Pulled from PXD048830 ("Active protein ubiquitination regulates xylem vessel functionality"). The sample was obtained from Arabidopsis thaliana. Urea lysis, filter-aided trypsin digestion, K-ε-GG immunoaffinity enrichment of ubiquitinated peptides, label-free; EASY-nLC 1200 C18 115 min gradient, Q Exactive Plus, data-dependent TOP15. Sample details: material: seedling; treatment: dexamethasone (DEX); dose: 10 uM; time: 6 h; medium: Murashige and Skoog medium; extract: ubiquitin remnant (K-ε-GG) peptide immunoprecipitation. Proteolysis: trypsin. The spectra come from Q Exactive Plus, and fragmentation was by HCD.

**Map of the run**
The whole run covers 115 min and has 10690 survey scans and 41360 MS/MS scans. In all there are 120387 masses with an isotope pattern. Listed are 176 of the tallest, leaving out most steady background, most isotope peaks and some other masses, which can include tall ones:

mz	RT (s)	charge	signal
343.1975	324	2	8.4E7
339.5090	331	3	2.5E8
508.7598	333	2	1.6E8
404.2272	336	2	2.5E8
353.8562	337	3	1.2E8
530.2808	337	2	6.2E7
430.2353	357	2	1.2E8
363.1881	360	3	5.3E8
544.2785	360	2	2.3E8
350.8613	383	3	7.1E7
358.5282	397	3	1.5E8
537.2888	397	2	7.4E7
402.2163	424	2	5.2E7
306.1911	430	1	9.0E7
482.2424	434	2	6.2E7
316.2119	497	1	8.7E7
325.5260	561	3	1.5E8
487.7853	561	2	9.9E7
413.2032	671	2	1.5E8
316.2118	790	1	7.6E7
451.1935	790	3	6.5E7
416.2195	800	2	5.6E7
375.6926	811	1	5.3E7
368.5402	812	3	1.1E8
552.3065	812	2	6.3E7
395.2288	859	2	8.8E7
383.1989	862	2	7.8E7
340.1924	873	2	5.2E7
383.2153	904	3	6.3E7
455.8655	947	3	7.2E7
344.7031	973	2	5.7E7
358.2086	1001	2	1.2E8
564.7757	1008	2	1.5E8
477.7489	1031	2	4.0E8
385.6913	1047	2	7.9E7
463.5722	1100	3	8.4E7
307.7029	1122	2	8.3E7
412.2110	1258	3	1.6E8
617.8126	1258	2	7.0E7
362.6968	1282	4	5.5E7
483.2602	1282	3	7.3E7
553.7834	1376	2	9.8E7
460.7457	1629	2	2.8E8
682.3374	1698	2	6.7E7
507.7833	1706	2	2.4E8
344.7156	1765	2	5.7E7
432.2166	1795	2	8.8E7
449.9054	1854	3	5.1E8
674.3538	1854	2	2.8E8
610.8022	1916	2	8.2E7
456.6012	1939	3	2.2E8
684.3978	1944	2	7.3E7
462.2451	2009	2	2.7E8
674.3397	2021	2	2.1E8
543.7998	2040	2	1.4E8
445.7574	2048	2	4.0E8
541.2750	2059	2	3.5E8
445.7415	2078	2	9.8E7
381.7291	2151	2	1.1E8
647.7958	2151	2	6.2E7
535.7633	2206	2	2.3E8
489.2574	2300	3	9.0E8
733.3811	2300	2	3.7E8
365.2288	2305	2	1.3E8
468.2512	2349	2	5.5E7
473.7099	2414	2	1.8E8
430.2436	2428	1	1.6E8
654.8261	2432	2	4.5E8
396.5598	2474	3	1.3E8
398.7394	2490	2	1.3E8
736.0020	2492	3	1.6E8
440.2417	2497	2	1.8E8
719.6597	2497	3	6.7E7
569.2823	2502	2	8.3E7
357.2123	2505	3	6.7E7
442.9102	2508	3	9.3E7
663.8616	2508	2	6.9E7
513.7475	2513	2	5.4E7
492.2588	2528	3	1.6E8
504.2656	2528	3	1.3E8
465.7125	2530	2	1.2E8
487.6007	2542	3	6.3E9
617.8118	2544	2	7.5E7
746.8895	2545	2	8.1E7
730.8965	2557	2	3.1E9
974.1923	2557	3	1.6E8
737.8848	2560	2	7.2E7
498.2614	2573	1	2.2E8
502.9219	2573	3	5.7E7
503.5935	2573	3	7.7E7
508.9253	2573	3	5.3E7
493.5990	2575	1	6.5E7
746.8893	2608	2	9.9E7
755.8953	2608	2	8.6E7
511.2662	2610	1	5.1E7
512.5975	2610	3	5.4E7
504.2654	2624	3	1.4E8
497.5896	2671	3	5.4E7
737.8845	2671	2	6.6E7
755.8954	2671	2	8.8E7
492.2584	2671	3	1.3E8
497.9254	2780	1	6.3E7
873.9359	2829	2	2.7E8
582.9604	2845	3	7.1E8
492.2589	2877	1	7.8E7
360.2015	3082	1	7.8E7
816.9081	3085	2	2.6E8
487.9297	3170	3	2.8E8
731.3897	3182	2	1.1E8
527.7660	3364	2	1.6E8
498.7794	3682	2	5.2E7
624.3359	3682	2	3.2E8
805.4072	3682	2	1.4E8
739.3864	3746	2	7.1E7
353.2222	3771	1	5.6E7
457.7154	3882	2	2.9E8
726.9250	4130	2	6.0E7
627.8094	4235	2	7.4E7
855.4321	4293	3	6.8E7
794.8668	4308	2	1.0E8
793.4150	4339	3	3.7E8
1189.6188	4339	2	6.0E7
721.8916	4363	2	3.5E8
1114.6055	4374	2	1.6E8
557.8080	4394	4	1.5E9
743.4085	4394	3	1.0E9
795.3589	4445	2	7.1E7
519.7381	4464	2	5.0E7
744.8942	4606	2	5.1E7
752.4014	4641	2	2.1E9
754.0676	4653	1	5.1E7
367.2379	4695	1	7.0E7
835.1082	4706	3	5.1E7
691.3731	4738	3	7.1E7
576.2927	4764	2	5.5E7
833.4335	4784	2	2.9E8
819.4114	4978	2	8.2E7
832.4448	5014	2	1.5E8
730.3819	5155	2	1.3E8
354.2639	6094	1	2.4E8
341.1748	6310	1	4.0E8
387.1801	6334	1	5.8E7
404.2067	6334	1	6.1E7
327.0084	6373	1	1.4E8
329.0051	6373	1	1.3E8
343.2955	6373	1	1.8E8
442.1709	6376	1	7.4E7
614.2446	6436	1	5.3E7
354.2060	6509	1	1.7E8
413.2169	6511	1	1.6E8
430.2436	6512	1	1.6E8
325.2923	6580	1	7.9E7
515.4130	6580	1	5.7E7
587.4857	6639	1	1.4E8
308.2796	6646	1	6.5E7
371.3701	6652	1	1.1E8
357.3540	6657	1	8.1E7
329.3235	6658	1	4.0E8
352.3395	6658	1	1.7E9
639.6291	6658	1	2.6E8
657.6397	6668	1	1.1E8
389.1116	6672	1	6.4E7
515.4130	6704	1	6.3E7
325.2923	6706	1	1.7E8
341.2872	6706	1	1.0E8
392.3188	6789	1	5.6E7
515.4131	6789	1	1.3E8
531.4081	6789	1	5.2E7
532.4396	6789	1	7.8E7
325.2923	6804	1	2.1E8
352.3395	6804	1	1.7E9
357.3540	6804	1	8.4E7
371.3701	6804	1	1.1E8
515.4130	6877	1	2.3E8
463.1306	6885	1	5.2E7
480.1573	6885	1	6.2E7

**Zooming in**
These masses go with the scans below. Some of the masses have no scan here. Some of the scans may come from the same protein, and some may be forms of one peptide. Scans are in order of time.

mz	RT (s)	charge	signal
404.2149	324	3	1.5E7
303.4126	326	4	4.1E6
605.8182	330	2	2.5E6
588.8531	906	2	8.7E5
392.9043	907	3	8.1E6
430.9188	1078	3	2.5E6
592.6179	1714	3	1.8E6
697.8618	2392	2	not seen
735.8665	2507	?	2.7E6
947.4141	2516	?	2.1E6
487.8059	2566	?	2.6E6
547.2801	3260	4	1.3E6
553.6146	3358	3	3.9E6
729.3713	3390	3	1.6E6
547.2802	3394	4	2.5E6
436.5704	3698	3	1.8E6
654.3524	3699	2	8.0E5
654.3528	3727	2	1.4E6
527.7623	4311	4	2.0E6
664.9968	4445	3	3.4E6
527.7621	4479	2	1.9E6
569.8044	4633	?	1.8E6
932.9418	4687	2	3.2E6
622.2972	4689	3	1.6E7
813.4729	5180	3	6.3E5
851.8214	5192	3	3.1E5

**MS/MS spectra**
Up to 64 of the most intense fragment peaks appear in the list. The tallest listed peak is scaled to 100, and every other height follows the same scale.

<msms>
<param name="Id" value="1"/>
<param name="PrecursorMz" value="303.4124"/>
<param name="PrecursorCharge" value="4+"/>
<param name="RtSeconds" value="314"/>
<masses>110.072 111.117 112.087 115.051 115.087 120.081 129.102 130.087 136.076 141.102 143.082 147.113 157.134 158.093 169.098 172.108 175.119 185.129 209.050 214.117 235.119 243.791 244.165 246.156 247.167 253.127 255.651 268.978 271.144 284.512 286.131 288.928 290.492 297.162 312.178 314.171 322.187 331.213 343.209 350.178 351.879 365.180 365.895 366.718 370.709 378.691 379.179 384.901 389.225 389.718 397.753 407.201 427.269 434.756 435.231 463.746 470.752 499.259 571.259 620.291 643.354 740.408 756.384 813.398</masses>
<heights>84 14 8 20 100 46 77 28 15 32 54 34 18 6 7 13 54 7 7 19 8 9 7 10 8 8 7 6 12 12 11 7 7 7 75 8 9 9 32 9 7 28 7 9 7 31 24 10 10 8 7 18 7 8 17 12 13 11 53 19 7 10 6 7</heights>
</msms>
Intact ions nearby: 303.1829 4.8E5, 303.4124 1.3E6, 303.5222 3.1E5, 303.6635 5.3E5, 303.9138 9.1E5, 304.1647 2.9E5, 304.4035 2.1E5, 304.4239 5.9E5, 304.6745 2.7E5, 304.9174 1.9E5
Rank 1: AAAALK[GG]GSDHR
Confidence: near certain
Source protein: 5-methyltetrahydropteroyltriglutamate--homocysteine methyltransferase 1 (MS1, O50008) (or a close relative)
Peak labels: 110.07 -> immonium H, 112.09 -> immonium R-NH3, 115.09 -> a2+, 143.08 -> b2+, 157.13 -> internal AL-CO, 158.09 -> y1-NH3+, 175.12 -> y1+, 185.13 -> internal AL, 214.12 -> b3+, 286.13 -> y5++, 312.18 -> y2+, 407.20 -> y6++, 427.27 -> internal ALK[GG], 463.75 -> y7++, 499.26 -> y8++, 571.26 -> y5+, 813.40 -> y6+

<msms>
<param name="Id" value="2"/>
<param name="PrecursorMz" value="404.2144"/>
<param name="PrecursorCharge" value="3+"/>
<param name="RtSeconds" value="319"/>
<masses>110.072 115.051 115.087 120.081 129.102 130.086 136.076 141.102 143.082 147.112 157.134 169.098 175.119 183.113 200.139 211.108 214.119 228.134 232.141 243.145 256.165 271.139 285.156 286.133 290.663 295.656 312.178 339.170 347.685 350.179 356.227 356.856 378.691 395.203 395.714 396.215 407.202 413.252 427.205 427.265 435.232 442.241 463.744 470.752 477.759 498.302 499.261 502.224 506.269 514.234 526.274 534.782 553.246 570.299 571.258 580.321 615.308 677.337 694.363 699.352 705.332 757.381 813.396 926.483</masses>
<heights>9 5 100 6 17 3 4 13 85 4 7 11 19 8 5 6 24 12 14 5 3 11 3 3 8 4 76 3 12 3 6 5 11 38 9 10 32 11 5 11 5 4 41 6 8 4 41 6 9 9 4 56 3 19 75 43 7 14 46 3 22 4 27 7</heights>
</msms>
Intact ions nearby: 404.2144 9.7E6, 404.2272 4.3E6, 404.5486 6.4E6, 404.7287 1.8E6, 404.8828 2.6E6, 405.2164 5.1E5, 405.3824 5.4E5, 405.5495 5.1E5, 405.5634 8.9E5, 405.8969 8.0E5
The same neutral mass as scan 1, in a different charge state and at about the same time. The peaks in common include that scan's y1+, y2+, y5+, y5++, y6+, y6++, y7++ and y8++.
Rank 1: AAAALK[GG]GSDHR
Confidence: near certain
Source protein: 5-methyltetrahydropteroyltriglutamate--homocysteine methyltransferase 1 (MS1, O50008) (or a close relative)
Peak labels: 110.07 -> immonium H, 115.09 -> a2+, 143.08 -> b2+, 175.12 -> y1+, 214.12 -> b3+, 256.17 -> internal AAL, 285.16 -> b4+, 286.13 -> y5++, 312.18 -> y2+, 356.23 -> internal LK[GG], 356.86 -> y9+++, 407.20 -> y6++, 413.25 -> internal LK[GG]G, 427.21 -> y3+, 427.27 -> internal ALK[GG], 463.74 -> y7++, 498.30 -> internal AALK[GG], 499.26 -> y8++, 502.22 -> internal K[GG]GSD, 514.23 -> y4+, 534.78 -> y9++, 553.25 -> y5-H2O+, 570.30 -> y10++, 571.26 -> y5+, 813.40 -> y6+, 926.48 -> y7+

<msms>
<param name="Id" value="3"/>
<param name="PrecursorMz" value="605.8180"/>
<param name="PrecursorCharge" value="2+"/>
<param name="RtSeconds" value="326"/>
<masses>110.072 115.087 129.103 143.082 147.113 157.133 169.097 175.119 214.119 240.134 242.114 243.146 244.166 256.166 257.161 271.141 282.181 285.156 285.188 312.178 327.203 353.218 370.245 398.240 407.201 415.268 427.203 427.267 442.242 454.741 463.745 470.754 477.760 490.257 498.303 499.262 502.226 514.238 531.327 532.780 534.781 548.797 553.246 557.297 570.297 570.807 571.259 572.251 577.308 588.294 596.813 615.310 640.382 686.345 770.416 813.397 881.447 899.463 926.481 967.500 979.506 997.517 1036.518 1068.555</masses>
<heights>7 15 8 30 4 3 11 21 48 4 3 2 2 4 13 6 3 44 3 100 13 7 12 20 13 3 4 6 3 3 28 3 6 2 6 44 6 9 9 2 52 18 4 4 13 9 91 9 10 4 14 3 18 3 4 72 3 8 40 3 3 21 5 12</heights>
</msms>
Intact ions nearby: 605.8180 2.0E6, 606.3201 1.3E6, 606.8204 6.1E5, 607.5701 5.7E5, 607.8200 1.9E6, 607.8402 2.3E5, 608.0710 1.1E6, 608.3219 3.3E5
Same neutral mass as scan 2, at another charge and at about the same time. The peaks in common include scan 2's y5+, y6+, y6++, y7+, y7++, y8++, y9++ and y10++.
Rank 1: AAAALK[GG]GSDHR
Confidence: near certain
Source protein: 5-methyltetrahydropteroyltriglutamate--homocysteine methyltransferase 1 (MS1, O50008) (or a close relative)
Peak labels: 110.07 -> immonium H, 115.09 -> a2+, 143.08 -> b2+, 175.12 -> y1+, 214.12 -> b3+, 256.17 -> internal AAL, 257.16 -> a4+, 285.16 -> b4+, 312.18 -> y2+, 327.20 -> internal AAAL, 370.25 -> a5+, 398.24 -> b5+, 407.20 -> y6++, 427.20 -> y3+, 427.27 -> internal ALK[GG], 454.74 -> y7-H2O++, 463.75 -> y7++, 490.26 -> y8-H2O++, 498.30 -> internal AALK[GG], 499.26 -> y8++, 502.23 -> internal K[GG]GSD, 514.24 -> y4+, 534.78 -> y9++, 553.25 -> y5-H2O+, 570.30 -> y10++, 571.26 -> y5+, 596.81 -> parent-H2O++, 640.38 -> b6+, 813.40 -> y6+, 881.45 -> b9-H2O+, 899.46 -> b9+, 926.48 -> y7+, 979.51 -> y8-H2O+, 997.52 -> y8+, 1036.52 -> b10+, 1068.56 -> y9+

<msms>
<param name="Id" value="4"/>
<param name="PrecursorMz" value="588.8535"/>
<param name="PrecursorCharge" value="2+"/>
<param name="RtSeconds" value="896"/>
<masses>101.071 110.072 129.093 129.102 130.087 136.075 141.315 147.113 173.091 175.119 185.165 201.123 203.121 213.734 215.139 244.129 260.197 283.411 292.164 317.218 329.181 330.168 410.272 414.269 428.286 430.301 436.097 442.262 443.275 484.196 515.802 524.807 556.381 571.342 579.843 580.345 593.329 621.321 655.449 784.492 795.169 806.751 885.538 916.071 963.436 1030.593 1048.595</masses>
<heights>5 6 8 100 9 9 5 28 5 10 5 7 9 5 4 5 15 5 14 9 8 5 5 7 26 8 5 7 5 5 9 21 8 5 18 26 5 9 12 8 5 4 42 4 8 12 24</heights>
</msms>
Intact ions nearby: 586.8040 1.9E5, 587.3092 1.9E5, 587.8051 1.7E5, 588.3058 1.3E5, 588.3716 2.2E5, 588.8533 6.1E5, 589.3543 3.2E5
Rank 1: KYTEVKPALK
Confidence: near certain
Source protein: 5-methyltetrahydropteroyltriglutamate--homocysteine methyltransferase 1 (MS1, O50008) (or a close relative)
Peak labels: 129.10 -> y1-H2O+, 130.09 -> y1-NH3+, 136.08 -> immonium Y, 147.11 -> y1+, 260.20 -> y2+, 292.16 -> b2+, 330.17 -> internal TEV, 428.29 -> y4+, 443.28 -> y8++, 515.80 -> b9++, 524.81 -> y9++, 556.38 -> y5+, 579.84 -> parent-H2O++, 580.35 -> parent-NH3++, 593.33 -> a5+, 621.32 -> b5+, 655.45 -> y6+, 784.49 -> y7+, 885.54 -> y8+, 1030.59 -> b9+, 1048.60 -> y9+

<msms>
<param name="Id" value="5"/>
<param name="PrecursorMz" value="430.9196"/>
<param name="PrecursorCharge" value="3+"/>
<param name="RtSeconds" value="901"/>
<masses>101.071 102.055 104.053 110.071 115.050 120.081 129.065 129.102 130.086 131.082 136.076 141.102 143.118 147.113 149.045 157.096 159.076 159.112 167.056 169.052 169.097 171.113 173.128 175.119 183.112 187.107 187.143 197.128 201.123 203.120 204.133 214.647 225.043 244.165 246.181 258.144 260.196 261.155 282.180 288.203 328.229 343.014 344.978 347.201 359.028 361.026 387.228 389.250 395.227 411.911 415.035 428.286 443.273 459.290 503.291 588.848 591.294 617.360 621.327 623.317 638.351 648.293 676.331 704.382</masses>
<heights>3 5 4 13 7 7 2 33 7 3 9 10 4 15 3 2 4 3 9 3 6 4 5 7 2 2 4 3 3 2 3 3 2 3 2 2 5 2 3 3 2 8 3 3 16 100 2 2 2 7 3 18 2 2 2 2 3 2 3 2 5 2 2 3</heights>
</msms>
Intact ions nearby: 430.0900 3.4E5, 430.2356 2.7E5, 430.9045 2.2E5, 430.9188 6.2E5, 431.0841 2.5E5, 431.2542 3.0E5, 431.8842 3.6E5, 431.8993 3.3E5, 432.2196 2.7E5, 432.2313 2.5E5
Relative to scan 4, the neutral mass is about 114.04 Da heavier. Shared peaks include scan 4's y1+, y2+, y4+ and y8++.
Rank 1: K[GG]YTEVKPALK
Confidence: very likely
Source protein: 5-methyltetrahydropteroyltriglutamate--homocysteine methyltransferase 1 (MS1, O50008) (or a close relative)
Peak labels: 102.06 -> immonium E, 129.10 -> y1-H2O+, 130.09 -> y1-NH3+, 136.08 -> immonium Y, 147.11 -> y1+, 214.65 -> y4++, 260.20 -> y2+, 328.23 -> y6++, 428.29 -> y4+, 443.27 -> y8++

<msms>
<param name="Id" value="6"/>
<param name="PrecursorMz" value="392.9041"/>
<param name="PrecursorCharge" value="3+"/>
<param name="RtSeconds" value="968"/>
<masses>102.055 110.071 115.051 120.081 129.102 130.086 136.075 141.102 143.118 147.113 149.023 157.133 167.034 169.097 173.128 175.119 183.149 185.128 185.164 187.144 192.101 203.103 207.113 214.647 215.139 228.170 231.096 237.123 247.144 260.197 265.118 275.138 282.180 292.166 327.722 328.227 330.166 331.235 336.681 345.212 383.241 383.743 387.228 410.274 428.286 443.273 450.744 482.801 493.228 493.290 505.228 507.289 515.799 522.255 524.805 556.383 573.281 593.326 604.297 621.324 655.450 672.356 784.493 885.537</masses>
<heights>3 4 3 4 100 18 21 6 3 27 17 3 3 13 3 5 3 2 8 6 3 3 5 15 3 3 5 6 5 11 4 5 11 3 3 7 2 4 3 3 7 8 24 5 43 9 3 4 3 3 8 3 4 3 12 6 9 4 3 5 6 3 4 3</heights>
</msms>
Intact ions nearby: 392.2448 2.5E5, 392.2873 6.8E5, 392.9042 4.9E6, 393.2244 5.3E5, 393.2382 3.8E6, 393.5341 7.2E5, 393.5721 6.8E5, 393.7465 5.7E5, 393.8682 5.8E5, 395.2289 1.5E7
Same neutral mass as scan 4, in a different charge state. Recurring here: scan 4's y2+, y4+, y5+, y6+, y7+, y8+, y8++ and y9++.
Rank 1: KYTEVKPALK
Confidence: near certain
Source protein: 5-methyltetrahydropteroyltriglutamate--homocysteine methyltransferase 1 (MS1, O50008) (or a close relative)
Peak labels: 102.06 -> immonium E, 129.10 -> y1-H2O+, 130.09 -> y1-NH3+, 136.08 -> immonium Y, 141.10 -> internal PA-CO, 147.11 -> y1+, 157.13 -> internal AL-CO, 169.10 -> internal PA, 185.13 -> internal AL, 203.10 -> internal TE-CO, 214.65 -> y4++, 228.17 -> internal VK, 231.10 -> internal TE, 237.12 -> internal YT-CO, 260.20 -> y2+, 265.12 -> internal YT, 275.14 -> b2-NH3+, 282.18 -> internal PAL, 292.17 -> b2+, 328.23 -> y6++, 330.17 -> internal TEV, 331.24 -> y3+, 383.74 -> y7-H2O++, 387.23 -> parent-NH3+++, 410.27 -> y4-H2O+, 428.29 -> y4+, 443.27 -> y8++, 450.74 -> b8-NH3++, 493.23 -> internal YTEV, 505.23 -> b4-NH3+, 507.29 -> b9-NH3++, 515.80 -> b9++, 522.26 -> b4+, 524.81 -> y9++, 556.38 -> y5+, 593.33 -> a5+, 604.30 -> b5-NH3+, 621.32 -> b5+, 655.45 -> y6+, 784.49 -> y7+, 885.54 -> y8+

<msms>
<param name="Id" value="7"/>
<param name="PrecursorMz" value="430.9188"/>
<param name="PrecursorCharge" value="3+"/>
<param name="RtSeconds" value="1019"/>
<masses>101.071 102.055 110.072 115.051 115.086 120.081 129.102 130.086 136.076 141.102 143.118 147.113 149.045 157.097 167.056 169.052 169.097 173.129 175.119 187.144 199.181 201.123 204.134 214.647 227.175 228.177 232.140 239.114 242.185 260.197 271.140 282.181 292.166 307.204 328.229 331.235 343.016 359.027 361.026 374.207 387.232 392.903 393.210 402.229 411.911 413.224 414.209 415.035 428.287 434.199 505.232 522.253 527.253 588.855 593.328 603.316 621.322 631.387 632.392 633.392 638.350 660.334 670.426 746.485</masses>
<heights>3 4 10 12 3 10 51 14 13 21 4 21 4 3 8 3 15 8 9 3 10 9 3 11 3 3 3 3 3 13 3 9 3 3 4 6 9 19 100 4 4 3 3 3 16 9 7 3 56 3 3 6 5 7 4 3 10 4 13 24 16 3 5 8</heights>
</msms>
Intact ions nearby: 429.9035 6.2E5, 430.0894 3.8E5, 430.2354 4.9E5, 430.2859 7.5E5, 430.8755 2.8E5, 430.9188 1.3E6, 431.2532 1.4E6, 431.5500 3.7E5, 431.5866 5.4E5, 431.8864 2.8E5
Same precursor as scan 5, but 2 min later. A modification may sit on another residue here, which would move the fragments between the two sites. Recurring here: scan 5's y1+, y2+, y4+ and y4++.
Rank 1: KYTEVK[GG]PALK
Confidence: near certain
Source protein: 5-methyltetrahydropteroyltriglutamate--homocysteine methyltransferase 1 (MS1, O50008) (or a close relative)
Peak labels: 102.06 -> immonium E, 129.10 -> y1-H2O+, 130.09 -> y1-NH3+, 136.08 -> immonium Y, 147.11 -> y1+, 214.65 -> y4++, 242.19 -> y2-H2O+, 260.20 -> y2+, 282.18 -> internal PAL, 292.17 -> b2+, 331.24 -> y3+, 393.21 -> b3+, 428.29 -> y4+, 505.23 -> b4-NH3+, 522.25 -> b4+, 593.33 -> a5+, 603.32 -> b5-H2O+, 621.32 -> b5+, 670.43 -> y5+

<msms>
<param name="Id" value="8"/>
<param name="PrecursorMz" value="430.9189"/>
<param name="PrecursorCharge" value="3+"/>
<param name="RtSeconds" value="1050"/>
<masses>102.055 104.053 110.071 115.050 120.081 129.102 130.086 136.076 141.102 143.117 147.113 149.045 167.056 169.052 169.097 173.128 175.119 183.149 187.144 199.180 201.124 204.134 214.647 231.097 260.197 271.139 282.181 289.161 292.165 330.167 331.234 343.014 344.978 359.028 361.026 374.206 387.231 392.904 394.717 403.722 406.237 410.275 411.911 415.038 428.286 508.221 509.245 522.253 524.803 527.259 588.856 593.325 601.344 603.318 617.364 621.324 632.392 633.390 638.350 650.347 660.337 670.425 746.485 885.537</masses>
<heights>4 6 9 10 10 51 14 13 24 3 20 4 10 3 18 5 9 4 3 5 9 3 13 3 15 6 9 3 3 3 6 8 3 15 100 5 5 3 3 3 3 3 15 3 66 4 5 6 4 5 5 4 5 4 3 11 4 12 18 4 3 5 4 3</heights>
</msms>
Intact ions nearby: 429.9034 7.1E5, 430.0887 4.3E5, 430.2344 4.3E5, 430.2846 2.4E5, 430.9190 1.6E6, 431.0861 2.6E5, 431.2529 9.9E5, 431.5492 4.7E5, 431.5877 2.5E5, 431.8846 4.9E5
The same precursor as scan 7. Shared peaks include scan 7's b4+, b5+, y1+, y2+, y3+, y4+, y4++ and y5+.
Rank 1: KYTEVK[GG]PALK
Confidence: near certain
Source protein: 5-methyltetrahydropteroyltriglutamate--homocysteine methyltransferase 1 (MS1, O50008) (or a close relative)
Peak labels: 102.06 -> immonium E, 129.10 -> y1-H2O+, 130.09 -> y1-NH3+, 136.08 -> immonium Y, 147.11 -> y1+, 214.65 -> y4++, 260.20 -> y2+, 282.18 -> internal PAL, 292.17 -> b2+, 330.17 -> internal TEV, 331.23 -> y3+, 410.28 -> y4-H2O+, 428.29 -> y4+, 522.25 -> b4+, 593.33 -> a5+, 603.32 -> b5-H2O+, 621.32 -> b5+, 670.43 -> y5+

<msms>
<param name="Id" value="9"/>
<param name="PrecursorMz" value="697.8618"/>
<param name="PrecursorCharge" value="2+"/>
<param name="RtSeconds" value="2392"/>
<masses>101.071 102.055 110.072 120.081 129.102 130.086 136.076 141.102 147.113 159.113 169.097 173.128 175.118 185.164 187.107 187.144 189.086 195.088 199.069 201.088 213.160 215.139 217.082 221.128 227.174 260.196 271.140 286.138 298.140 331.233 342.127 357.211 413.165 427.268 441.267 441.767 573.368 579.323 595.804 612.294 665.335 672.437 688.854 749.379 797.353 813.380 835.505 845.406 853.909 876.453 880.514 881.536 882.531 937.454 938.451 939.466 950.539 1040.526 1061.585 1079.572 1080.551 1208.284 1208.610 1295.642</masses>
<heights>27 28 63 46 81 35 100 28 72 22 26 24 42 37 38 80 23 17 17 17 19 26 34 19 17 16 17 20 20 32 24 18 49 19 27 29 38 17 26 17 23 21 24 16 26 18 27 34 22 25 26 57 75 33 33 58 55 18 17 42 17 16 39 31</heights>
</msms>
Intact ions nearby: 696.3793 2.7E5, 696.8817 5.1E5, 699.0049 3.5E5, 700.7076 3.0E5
Rank 1: VSEEDYVK[GG]AIK
Confidence: near certain
Source protein: 5-methyltetrahydropteroyltriglutamate--homocysteine methyltransferase 1 (MS1, O50008)
Peak labels: 102.06 -> immonium E, 129.10 -> y1-H2O+, 130.09 -> y1-NH3+, 136.08 -> immonium Y, 147.11 -> y1+, 159.11 -> a2+, 169.10 -> b2-H2O+, 187.11 -> b2+, 260.20 -> y2+, 298.14 -> b3-H2O+, 331.23 -> y3+, 427.27 -> internal K[GG]AI, 573.37 -> y4+, 595.80 -> y9-H2O++, 672.44 -> y5+, 688.85 -> parent-H2O++, 835.51 -> y6+, 950.54 -> y7+, 1079.57 -> y8+, 1208.61 -> y9+, 1295.64 -> y10+

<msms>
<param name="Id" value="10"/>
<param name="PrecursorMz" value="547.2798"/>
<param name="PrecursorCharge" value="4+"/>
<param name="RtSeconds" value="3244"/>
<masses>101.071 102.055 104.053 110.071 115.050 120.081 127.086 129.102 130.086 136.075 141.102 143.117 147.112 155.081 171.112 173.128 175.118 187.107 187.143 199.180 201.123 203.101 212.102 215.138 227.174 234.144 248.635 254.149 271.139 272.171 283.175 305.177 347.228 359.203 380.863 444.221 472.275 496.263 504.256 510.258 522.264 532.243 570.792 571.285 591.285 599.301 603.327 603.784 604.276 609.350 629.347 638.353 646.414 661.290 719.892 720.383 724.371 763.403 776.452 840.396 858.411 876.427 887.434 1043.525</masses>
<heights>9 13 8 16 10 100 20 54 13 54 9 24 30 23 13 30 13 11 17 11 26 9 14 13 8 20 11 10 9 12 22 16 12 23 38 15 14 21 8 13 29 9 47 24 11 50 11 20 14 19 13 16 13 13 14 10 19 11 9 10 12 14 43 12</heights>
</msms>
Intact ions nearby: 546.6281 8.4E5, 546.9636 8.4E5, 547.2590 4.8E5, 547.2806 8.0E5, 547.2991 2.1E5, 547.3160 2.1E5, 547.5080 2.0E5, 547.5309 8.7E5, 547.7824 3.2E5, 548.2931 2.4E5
Rank 1: EGVK[GG]YGAGIGPGVYDIHSPR
Confidence: near certain
Source protein: 5-methyltetrahydropteroyltriglutamate--homocysteine methyltransferase 1 (MS1, O50008) (or a close relative)
Peak labels: 102.06 -> a1+, 110.07 -> immonium H, 136.08 -> immonium Y, 175.12 -> y1+, 212.10 -> internal GPG, 248.64 -> y4++, 254.15 -> internal PGV, 272.17 -> y2+, 305.18 -> y5++, 359.20 -> y3+, 380.86 -> y10+++, 444.22 -> y7++, 496.26 -> y4+, 522.26 -> y9++, 532.24 -> internal PGVYD, 570.79 -> y10++, 599.30 -> y11++, 609.35 -> y5+, 724.37 -> y6+, 858.41 -> b8-H2O+, 876.43 -> b8+, 887.43 -> y7+, 1043.53 -> y9+

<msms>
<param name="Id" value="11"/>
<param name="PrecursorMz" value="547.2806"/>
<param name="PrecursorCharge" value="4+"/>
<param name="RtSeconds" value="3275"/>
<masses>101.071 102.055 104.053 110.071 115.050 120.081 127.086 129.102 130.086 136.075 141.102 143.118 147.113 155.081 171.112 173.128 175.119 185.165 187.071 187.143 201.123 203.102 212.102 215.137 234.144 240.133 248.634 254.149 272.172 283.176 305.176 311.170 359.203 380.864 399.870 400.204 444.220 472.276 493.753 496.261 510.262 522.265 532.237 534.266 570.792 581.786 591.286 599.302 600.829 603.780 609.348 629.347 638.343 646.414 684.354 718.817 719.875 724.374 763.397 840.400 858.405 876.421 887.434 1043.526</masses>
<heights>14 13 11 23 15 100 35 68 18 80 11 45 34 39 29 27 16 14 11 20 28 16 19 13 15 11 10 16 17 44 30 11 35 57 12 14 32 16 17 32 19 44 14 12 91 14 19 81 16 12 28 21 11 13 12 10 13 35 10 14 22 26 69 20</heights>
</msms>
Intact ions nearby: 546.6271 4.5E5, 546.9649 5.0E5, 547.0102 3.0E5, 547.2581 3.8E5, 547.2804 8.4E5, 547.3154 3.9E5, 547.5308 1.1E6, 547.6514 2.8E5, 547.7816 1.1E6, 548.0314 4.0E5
Same precursor as scan 10. The peaks in common include that scan's y6+, y7+, y7++, y9+, y9++, y10++, y10+++ and y11++.
Rank 1: EGVK[GG]YGAGIGPGVYDIHSPR
Confidence: near certain
Source protein: 5-methyltetrahydropteroyltriglutamate--homocysteine methyltransferase 1 (MS1, O50008) (or a close relative)
Peak labels: 102.06 -> a1+, 110.07 -> immonium H, 127.09 -> internal GP-CO, 136.08 -> immonium Y, 143.12 -> internal GI-CO, 155.08 -> internal GP, 171.11 -> internal GI, 175.12 -> y1+, 187.07 -> b2+, 212.10 -> internal GPG, 248.63 -> y4++, 254.15 -> internal PGV, 272.17 -> y2+, 305.18 -> y5++, 311.17 -> internal GPGV, 359.20 -> y3+, 380.86 -> y10+++, 399.87 -> y11+++, 400.20 -> y11+++ M+1, 444.22 -> y7++, 493.75 -> y8++, 496.26 -> y4+, 510.26 -> b4-H2O+, 522.27 -> y9++, 532.24 -> internal PGVYD, 534.27 -> internal K[GG]YGA, 570.79 -> y10++, 599.30 -> y11++, 609.35 -> y5+, 684.35 -> y13++, 719.88 -> y14++, 724.37 -> y6+, 858.41 -> b8-H2O+, 876.42 -> b8+, 887.43 -> y7+, 1043.53 -> y9+

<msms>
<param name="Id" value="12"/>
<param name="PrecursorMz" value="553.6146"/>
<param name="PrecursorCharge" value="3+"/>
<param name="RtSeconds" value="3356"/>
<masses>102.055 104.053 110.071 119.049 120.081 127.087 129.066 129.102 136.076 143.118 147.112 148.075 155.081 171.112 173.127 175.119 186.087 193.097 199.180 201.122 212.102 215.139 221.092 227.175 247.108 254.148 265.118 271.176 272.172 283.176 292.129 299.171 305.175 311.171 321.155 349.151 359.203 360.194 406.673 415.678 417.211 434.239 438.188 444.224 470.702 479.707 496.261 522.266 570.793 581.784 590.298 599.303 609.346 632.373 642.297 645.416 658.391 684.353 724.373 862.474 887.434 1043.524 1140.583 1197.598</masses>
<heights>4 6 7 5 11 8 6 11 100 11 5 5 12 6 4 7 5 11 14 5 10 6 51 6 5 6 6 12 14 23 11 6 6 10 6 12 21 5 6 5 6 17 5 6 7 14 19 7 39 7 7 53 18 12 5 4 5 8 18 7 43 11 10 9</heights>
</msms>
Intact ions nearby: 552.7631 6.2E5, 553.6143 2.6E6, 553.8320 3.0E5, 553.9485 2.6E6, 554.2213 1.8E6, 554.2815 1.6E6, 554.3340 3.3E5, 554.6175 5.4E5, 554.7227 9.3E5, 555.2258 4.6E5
Relative to scan 10, this peptide measures about 527.27 Da lighter. Recurring here: scan 10's y5++, y6+, y7+, y7++, y9+, y9++, y10++ and y11++. Moved by the same mass: that scan's b8+ to 349.15 (b4+ here).
Rank 1: YGAGIGPGVYDIHSPR
Confidence: near certain
Source protein: 5-methyltetrahydropteroyltriglutamate--homocysteine methyltransferase 1 (MS1, O50008) (or a close relative)
Peak labels: 110.07 -> immonium H, 127.09 -> internal GP-CO, 129.07 -> internal GA, 136.08 -> immonium Y, 143.12 -> internal GI-CO, 155.08 -> internal GP, 171.11 -> internal GI, 175.12 -> y1+, 186.09 -> internal GAG, 193.10 -> a2+, 212.10 -> internal GPG, 221.09 -> b2+, 254.15 -> internal PGV, 272.17 -> y2+, 292.13 -> b3+, 299.17 -> internal GAGI, 305.18 -> y5++, 311.17 -> internal GPGV, 321.16 -> a4+, 349.15 -> b4+, 359.20 -> y3+, 417.21 -> internal PGVY, 444.22 -> y7++, 496.26 -> y4+, 522.27 -> y9++, 570.79 -> y10++, 590.30 -> y11-H2O++, 599.30 -> y11++, 609.35 -> y5+, 684.35 -> y13++, 724.37 -> y6+, 887.43 -> y7+, 1043.52 -> y9+, 1140.58 -> y10+, 1197.60 -> y11+

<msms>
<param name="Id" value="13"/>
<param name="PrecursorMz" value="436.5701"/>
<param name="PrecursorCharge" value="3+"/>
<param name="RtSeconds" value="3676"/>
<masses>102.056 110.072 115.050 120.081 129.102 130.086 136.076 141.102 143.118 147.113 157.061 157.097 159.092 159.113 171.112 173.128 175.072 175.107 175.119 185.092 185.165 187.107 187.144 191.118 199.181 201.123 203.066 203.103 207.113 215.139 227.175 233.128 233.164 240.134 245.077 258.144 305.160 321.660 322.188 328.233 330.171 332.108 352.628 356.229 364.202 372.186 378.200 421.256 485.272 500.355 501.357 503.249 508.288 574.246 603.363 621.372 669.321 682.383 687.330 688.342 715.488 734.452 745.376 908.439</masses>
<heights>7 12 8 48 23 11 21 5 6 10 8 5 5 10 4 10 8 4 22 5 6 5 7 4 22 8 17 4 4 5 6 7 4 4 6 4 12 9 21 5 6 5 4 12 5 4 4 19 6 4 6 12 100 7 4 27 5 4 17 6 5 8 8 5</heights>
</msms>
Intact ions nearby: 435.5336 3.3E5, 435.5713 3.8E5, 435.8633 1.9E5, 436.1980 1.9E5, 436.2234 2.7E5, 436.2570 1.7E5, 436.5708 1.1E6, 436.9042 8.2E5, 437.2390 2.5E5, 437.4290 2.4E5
Rank 1: SDEK[GG]LLSVFR
Confidence: near certain
Source protein: 5-methyltetrahydropteroyltriglutamate--homocysteine methyltransferase 1 (MS1, O50008) (or a close relative)
Peak labels: 102.06 -> immonium E, 120.08 -> immonium F, 159.11 -> internal SV-CO, 173.13 -> internal LS-CO, 175.07 -> a2+, 175.12 -> y1+, 187.11 -> internal SV, 199.18 -> internal LL-CO, 201.12 -> internal LS, 203.07 -> b2+, 227.18 -> internal LL, 245.08 -> internal DE, 305.16 -> y2-NH3+, 322.19 -> y2+, 328.23 -> internal K[GG]L-CO, 332.11 -> b3+, 356.23 -> internal K[GG]L, 372.19 -> internal EK[GG], 421.26 -> y3+, 485.27 -> internal EK[GG]L, 508.29 -> y4+, 574.25 -> b4+, 603.36 -> y5-H2O+, 621.37 -> y5+, 669.32 -> b5-H2O+, 687.33 -> b5+, 734.45 -> y6+

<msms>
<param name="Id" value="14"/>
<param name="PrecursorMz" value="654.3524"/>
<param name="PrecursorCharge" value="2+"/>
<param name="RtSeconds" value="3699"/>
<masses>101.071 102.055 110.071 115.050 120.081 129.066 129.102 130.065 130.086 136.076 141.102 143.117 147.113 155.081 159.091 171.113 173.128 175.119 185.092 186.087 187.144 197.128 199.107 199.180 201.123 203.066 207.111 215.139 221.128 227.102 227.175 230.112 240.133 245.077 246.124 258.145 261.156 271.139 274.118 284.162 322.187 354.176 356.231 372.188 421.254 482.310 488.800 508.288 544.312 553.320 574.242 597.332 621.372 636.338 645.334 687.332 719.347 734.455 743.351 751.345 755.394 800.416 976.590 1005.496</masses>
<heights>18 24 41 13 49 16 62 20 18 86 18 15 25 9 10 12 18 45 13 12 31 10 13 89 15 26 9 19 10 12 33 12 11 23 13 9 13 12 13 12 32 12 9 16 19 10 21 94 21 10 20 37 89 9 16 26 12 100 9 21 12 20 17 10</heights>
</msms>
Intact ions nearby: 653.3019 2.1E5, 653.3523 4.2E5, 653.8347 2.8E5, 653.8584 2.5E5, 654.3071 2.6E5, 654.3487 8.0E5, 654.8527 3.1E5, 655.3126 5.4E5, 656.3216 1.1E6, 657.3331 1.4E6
The same neutral mass as scan 13, in a different charge state and at about the same time. Shared peaks include scan 13's b4+, b5+, y1+, y2+, y3+, y4+, y5+ and y6+.
Rank 1: SDEK[GG]LLSVFR
Confidence: near certain
Source protein: 5-methyltetrahydropteroyltriglutamate--homocysteine methyltransferase 1 (MS1, O50008) (or a close relative)
Peak labels: 102.06 -> immonium E, 120.08 -> immonium F, 175.12 -> y1+, 203.07 -> b2+, 322.19 -> y2+, 421.25 -> y3+, 488.80 -> y7++, 508.29 -> y4+, 544.31 -> y8-H2O++, 553.32 -> y8++, 574.24 -> b4+, 621.37 -> y5+, 687.33 -> b5+, 734.46 -> y6+, 800.42 -> b6+, 976.59 -> y7+

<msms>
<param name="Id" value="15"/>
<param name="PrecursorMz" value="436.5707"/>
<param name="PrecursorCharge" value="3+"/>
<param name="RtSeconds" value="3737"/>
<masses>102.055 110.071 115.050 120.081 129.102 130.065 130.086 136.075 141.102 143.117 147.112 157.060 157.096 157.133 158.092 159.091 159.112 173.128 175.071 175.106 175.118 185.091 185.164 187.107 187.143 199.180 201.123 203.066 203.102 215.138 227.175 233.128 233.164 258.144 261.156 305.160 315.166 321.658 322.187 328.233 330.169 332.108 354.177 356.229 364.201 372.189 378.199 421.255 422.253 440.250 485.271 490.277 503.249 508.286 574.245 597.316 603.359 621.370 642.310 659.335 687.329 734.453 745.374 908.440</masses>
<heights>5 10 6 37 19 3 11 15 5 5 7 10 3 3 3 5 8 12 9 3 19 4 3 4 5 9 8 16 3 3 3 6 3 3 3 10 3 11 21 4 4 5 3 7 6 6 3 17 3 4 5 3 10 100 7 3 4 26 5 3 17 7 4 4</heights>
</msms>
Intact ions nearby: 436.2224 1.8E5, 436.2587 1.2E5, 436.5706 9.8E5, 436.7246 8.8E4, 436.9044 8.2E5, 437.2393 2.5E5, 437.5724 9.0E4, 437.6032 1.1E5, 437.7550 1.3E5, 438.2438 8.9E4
The same neutral mass as scan 14, in a different charge state. Shared peaks include scan 14's b4+, b5+, y1+, y2+, y3+, y4+, y5+ and y6+.
Rank 1: SDEK[GG]LLSVFR
Confidence: near certain
Source protein: 5-methyltetrahydropteroyltriglutamate--homocysteine methyltransferase 1 (MS1, O50008) (or a close relative)
Peak labels: 102.06 -> immonium E, 120.08 -> immonium F, 158.09 -> y1-NH3+, 159.11 -> internal SV-CO, 173.13 -> internal LS-CO, 175.07 -> a2+, 175.12 -> y1+, 187.11 -> internal SV, 199.18 -> internal LL-CO, 201.12 -> internal LS, 203.07 -> b2+, 227.18 -> internal LL, 305.16 -> y2-NH3+, 322.19 -> y2+, 328.23 -> internal K[GG]L-CO, 332.11 -> b3+, 354.18 -> internal EK[GG]-H2O, 356.23 -> internal K[GG]L, 372.19 -> internal EK[GG], 421.26 -> y3+, 485.27 -> internal EK[GG]L, 490.28 -> y4-H2O+, 508.29 -> y4+, 574.25 -> b4+, 603.36 -> y5-H2O+, 621.37 -> y5+, 659.34 -> a5+, 687.33 -> b5+, 734.45 -> y6+

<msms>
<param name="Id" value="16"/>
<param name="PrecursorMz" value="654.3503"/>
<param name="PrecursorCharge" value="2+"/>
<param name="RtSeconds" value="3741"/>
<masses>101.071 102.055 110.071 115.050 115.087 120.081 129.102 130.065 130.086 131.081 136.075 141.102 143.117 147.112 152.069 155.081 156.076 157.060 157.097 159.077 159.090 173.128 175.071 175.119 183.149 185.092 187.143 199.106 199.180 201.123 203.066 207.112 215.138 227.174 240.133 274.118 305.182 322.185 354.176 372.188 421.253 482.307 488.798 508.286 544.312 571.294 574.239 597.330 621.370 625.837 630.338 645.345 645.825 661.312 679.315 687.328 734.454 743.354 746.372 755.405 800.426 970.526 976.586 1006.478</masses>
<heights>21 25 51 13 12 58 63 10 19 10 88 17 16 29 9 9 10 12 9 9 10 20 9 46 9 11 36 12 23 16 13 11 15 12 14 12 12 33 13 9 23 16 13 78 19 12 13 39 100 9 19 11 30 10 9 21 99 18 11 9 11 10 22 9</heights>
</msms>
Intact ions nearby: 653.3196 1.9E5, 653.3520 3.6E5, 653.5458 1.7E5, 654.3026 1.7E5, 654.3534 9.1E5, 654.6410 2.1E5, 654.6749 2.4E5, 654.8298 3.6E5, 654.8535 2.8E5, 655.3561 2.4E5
The same neutral mass as scan 13, at another charge. Recurring here: scan 13's b4+, b5+, y1+, y2+, y3+, y4+, y5+ and y6+.
Rank 1: SDEK[GG]LLSVFR
Confidence: near certain
Source protein: 5-methyltetrahydropteroyltriglutamate--homocysteine methyltransferase 1 (MS1, O50008) (or a close relative)
Peak labels: 102.06 -> immonium E, 120.08 -> immonium F, 175.07 -> a2+, 175.12 -> y1+, 203.07 -> b2+, 322.19 -> y2+, 421.25 -> y3+, 488.80 -> y7++, 508.29 -> y4+, 544.31 -> y8-H2O++, 574.24 -> b4+, 621.37 -> y5+, 645.35 -> parent-H2O++, 687.33 -> b5+, 734.45 -> y6+, 800.43 -> b6+, 976.59 -> y7+

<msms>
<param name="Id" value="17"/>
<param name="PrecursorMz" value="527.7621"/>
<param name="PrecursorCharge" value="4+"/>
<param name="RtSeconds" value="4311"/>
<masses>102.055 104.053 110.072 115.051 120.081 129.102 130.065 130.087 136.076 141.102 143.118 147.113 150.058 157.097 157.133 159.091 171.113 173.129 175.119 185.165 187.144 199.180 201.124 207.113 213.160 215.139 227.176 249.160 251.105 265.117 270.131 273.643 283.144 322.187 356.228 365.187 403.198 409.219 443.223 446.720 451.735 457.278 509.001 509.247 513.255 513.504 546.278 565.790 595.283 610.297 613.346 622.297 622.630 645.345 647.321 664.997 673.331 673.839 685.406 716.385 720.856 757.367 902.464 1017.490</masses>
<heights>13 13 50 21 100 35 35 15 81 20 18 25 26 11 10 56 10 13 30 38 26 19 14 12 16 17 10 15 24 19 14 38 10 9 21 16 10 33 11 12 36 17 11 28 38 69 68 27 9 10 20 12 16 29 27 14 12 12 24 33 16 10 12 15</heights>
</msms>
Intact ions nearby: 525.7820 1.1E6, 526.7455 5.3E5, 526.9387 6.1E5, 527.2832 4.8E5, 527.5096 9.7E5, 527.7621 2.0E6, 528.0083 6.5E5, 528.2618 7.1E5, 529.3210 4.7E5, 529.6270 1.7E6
Rank 1: K[GG]SEHAFYLDWAVHSFR selected as M+1
Confidence: near certain
Source protein: 5-methyltetrahydropteroyltriglutamate--homocysteine methyltransferase 1 (MS1, O50008)
Peak labels: 102.06 -> immonium E, 110.07 -> immonium H, 120.08 -> immonium F, 136.08 -> immonium Y, 143.12 -> internal AV-CO, 159.09 -> immonium W, 171.11 -> internal AV, 175.12 -> y1+, 273.64 -> y4++, 322.19 -> y2+, 409.22 -> y3+, 443.22 -> y7-NH3++, 451.74 -> y7++, 509.25 -> y8++, 546.28 -> y4+, 565.79 -> y9++, 622.30 -> y15+++, 622.63 -> y15+++ M+1, 645.35 -> y5+, 647.32 -> y10++, 716.39 -> y6+, 720.86 -> y11++, 902.46 -> y7+, 1017.49 -> y8+

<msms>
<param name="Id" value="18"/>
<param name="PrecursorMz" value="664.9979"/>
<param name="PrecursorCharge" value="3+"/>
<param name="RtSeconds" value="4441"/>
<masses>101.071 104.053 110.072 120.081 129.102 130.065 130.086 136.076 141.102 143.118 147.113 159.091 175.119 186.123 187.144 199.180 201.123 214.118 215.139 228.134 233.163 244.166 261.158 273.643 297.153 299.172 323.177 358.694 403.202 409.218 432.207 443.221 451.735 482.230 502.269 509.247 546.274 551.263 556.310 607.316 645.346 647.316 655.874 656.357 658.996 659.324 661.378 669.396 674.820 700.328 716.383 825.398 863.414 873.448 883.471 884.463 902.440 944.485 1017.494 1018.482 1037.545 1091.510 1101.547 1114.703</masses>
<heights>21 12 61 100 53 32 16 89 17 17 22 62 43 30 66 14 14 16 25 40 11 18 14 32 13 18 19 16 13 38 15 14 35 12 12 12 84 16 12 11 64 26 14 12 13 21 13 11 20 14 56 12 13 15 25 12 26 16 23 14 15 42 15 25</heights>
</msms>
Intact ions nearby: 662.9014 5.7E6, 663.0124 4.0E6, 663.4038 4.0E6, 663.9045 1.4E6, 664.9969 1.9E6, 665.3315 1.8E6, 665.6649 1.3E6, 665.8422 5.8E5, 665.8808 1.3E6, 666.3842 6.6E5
Rank 1: KSEHAFYLDWAVHSFR
Confidence: likely
Not ruled out: KAEHSFYLDWAVHSFR (long shot)
Source protein: 5-methyltetrahydropteroyltriglutamate--homocysteine methyltransferase 1 (MS1, O50008), if the peptide is right
Peak labels for the first candidate: 110.07 -> immonium H, 120.08 -> immonium F, 136.08 -> immonium Y, 159.09 -> immonium W, 175.12 -> y1+, 273.64 -> y4++, 323.18 -> y5++, 358.69 -> y6++, 409.22 -> y3+, 432.21 -> b7++, 443.22 -> y7-NH3++, 451.74 -> y7++, 482.23 -> b4+, 509.25 -> y8++, 546.27 -> y4+, 645.35 -> y5+, 647.32 -> y10++, 659.00 -> parent-H2O+++, 659.32 -> parent-NH3+++, 674.82 -> b11++, 716.38 -> y6+, 1017.49 -> y8+, 1091.51 -> b9+

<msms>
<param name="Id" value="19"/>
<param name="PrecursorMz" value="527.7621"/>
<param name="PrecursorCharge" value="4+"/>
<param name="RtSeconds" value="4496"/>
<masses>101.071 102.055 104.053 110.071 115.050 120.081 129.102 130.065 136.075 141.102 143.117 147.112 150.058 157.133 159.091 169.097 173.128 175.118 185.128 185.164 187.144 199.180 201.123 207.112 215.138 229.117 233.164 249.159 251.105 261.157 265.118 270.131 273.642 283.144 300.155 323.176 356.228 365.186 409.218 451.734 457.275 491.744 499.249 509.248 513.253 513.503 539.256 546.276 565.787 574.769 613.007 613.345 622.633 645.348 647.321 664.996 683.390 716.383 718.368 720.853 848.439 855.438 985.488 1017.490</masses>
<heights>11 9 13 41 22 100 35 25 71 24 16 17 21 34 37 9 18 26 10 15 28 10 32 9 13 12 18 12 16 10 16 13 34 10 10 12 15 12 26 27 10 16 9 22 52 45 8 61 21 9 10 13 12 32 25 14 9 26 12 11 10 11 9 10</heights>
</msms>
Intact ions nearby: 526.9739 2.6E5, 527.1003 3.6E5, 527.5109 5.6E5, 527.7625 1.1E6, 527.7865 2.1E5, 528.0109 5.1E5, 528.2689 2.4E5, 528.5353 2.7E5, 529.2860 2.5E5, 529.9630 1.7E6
Rank 1: K[GG]SEHAFYLDWAVHSFR selected as M+1
Confidence: near certain
Source protein: 5-methyltetrahydropteroyltriglutamate--homocysteine methyltransferase 1 (MS1, O50008)
Peak labels: 102.06 -> immonium E, 110.07 -> immonium H, 120.08 -> immonium F, 136.08 -> immonium Y, 159.09 -> immonium W, 175.12 -> y1+, 201.12 -> internal LD-CO, 229.12 -> internal LD, 273.64 -> y4++, 323.18 -> y5++, 409.22 -> y3+, 451.73 -> y7++, 509.25 -> y8++, 546.28 -> y4+, 565.79 -> y9++, 645.35 -> y5+, 647.32 -> y10++, 716.38 -> y6+, 720.85 -> y11++, 1017.49 -> y8+

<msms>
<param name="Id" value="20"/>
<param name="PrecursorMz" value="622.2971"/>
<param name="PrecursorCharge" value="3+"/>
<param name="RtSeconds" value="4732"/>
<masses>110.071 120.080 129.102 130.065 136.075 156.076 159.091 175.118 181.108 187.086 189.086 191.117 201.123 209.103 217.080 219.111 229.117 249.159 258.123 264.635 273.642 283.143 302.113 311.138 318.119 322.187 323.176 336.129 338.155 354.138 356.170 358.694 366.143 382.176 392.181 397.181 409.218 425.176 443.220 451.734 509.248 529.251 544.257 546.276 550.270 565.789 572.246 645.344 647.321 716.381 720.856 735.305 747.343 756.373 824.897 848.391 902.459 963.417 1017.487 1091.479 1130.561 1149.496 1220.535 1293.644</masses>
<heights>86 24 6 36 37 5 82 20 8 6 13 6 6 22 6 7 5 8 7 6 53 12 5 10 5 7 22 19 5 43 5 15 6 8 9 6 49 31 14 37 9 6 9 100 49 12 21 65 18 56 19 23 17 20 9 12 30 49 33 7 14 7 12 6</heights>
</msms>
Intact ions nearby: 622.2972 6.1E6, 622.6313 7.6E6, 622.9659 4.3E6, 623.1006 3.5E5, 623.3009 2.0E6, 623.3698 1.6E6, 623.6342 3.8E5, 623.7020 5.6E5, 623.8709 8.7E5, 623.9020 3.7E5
Rank 1: SEHAFYLDWAVHSFR
Confidence: near certain
Source protein: 5-methyltetrahydropteroyltriglutamate--homocysteine methyltransferase 1 (MS1, O50008)
Peak labels: 110.07 -> immonium H, 120.08 -> immonium F, 136.08 -> immonium Y, 159.09 -> immonium W, 175.12 -> y1+, 181.11 -> internal HA-CO, 189.09 -> a2+, 191.12 -> internal AF-CO, 201.12 -> internal LD-CO, 209.10 -> internal HA, 217.08 -> b2+, 219.11 -> internal AF, 229.12 -> internal LD, 258.12 -> internal WA, 264.64 -> y4-H2O++, 273.64 -> y4++, 283.14 -> internal FY-CO, 302.11 -> internal DW, 311.14 -> internal FY, 322.19 -> y2+, 323.18 -> y5++, 336.13 -> b3-H2O+, 354.14 -> b3+, 356.17 -> internal HAF, 358.69 -> y6++, 382.18 -> internal AFY, 392.18 -> internal YLD, 397.18 -> a4+, 409.22 -> y3+, 425.18 -> b4+, 443.22 -> y7-NH3++, 451.73 -> y7++, 509.25 -> y8++, 529.25 -> y4-NH3+, 546.28 -> y4+, 550.27 -> y13+++, 565.79 -> y9++, 572.25 -> b5+, 645.34 -> y5+, 647.32 -> y10++, 716.38 -> y6+, 720.86 -> y11++, 735.31 -> b6+, 756.37 -> y12++, 824.90 -> y13++, 848.39 -> b7+, 902.46 -> y7+, 963.42 -> b8+, 1017.49 -> y8+, 1130.56 -> y9+, 1149.50 -> b9+, 1220.54 -> b10+, 1293.64 -> y10+

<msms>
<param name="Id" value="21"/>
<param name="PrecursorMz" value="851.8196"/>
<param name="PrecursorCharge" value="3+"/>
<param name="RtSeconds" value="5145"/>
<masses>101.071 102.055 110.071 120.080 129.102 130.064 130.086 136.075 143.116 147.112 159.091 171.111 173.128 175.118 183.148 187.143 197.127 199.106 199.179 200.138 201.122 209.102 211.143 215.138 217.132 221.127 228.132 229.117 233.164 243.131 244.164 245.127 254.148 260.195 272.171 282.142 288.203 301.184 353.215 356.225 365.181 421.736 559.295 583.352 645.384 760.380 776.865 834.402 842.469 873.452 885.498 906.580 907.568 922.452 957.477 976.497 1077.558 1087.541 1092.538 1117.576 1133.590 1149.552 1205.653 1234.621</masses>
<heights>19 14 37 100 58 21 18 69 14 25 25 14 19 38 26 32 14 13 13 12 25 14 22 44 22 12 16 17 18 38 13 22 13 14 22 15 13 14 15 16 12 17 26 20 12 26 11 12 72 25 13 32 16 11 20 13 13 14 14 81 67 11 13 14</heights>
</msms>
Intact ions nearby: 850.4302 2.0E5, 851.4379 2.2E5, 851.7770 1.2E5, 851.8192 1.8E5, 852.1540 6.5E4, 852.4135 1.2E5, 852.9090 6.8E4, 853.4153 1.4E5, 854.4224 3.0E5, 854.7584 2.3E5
Rank 1: K[GG]LNLPILPTTTIGSFPQTVELR selected as M+1
Confidence: very likely
Source protein: 5-methyltetrahydropteroyltriglutamate--homocysteine methyltransferase 1 (MS1, O50008) (or a close relative)
Peak labels: 101.07 -> immonium Q, 102.06 -> immonium E, 120.08 -> immonium F, 175.12 -> y1+, 288.20 -> y2+, 356.23 -> b2+, 421.74 -> y7++, 583.35 -> b4+, 645.38 -> b11-NH3++, 842.47 -> y7+, 906.58 -> b7+, 1133.59 -> y10+

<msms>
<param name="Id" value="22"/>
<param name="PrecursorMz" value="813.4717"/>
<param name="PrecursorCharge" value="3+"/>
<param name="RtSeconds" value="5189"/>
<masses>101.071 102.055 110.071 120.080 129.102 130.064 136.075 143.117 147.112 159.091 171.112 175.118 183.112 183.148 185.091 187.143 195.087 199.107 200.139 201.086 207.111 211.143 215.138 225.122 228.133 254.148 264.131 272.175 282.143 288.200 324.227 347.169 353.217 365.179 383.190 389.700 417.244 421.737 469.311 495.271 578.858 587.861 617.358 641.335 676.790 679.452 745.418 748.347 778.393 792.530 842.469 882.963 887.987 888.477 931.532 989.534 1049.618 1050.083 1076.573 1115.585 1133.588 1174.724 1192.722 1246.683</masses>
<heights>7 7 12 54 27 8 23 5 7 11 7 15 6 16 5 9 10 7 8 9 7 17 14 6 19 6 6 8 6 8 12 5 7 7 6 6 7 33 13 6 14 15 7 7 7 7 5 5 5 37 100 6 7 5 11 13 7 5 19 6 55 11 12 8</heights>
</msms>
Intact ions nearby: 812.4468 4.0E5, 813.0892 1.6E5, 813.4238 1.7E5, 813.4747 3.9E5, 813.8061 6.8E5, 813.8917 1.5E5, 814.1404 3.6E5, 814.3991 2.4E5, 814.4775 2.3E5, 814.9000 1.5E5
Rank 1: KLNLPILPTTTIGSFPQTVELR
Confidence: near certain
Source protein: 5-methyltetrahydropteroyltriglutamate--homocysteine methyltransferase 1 (MS1, O50008) (or a close relative)
Peak labels: 101.07 -> immonium Q, 102.06 -> immonium E, 120.08 -> immonium F, 143.12 -> internal IG-CO, 171.11 -> internal IG, 175.12 -> y1+, 183.15 -> internal LP-CO, 187.14 -> internal TI-CO, 199.11 -> internal PT, 200.14 -> internal LN-CO, 211.14 -> internal LP, 215.14 -> internal TI, 228.13 -> internal LN, 288.20 -> y2+, 324.23 -> internal LPI, 417.24 -> y3+, 421.74 -> y7++, 469.31 -> b4+, 495.27 -> y8++, 587.86 -> b11-H2O++, 617.36 -> y5+, 679.45 -> b6+, 745.42 -> y6+, 792.53 -> b7+, 842.47 -> y7+, 989.53 -> y8+, 1076.57 -> y9+, 1115.59 -> y10-H2O+, 1133.59 -> y10+, 1192.72 -> b11+, 1246.68 -> y11+

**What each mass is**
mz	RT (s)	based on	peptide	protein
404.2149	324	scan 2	AAAALK[GG]GSDHR	MS1 (or a close relative)
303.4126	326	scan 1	AAAALK[GG]GSDHR	MS1 (or a close relative)
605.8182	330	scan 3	AAAALK[GG]GSDHR	MS1 (or a close relative)
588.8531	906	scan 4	KYTEVKPALK	MS1 (or a close relative)
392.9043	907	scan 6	KYTEVKPALK	MS1 (or a close relative)
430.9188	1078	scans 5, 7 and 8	KYTEVK[GG]PALK	MS1 (or a close relative)
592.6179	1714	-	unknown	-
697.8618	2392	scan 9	VSEEDYVK[GG]AIK	MS1
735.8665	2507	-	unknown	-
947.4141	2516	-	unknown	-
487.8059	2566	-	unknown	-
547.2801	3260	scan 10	EGVK[GG]YGAGIGPGVYDIHSPR	MS1 (or a close relative)
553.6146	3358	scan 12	YGAGIGPGVYDIHSPR	MS1 (or a close relative)
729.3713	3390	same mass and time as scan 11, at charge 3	EGVK[GG]YGAGIGPGVYDIHSPR	MS1 (or a close relative)
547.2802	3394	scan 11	EGVK[GG]YGAGIGPGVYDIHSPR	MS1 (or a close relative)
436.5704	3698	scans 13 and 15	SDEK[GG]LLSVFR	MS1 (or a close relative)
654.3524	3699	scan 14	SDEK[GG]LLSVFR	MS1 (or a close relative)
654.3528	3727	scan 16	SDEK[GG]LLSVFR	MS1 (or a close relative)
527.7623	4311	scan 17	K[GG]SEHAFYLDWAVHSFR selected as M+1	MS1
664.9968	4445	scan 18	KSEHAFYLDWAVHSFR (uncertain)	MS1, if the peptide is right
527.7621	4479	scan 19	K[GG]SEHAFYLDWAVHSFR selected as M+1	MS1
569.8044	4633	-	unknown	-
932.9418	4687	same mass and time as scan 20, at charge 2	SEHAFYLDWAVHSFR	MS1
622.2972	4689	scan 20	SEHAFYLDWAVHSFR	MS1
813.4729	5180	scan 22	KLNLPILPTTTIGSFPQTVELR	MS1 (or a close relative)
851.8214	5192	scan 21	K[GG]LNLPILPTTTIGSFPQTVELR selected as M+1	MS1 (or a close relative)

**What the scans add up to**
- Scans 1, 2, 3, 4, 5, 6, 7, 8, 9, 10, 11, 12, 13, 14, 15, 16, 17, 19, 20, 21 and 22: 9 peptides of 5-methyltetrahydropteroyltriglutamate--homocysteine methyltransferase 1 (MS1, O50008). These scans cover residues 401-411, 426-447, 458-468, 617-632, 675-704 and 739-748 of its 765 residues. 6 of the peptides could also come from a close relative. Scan 18 may belong here too.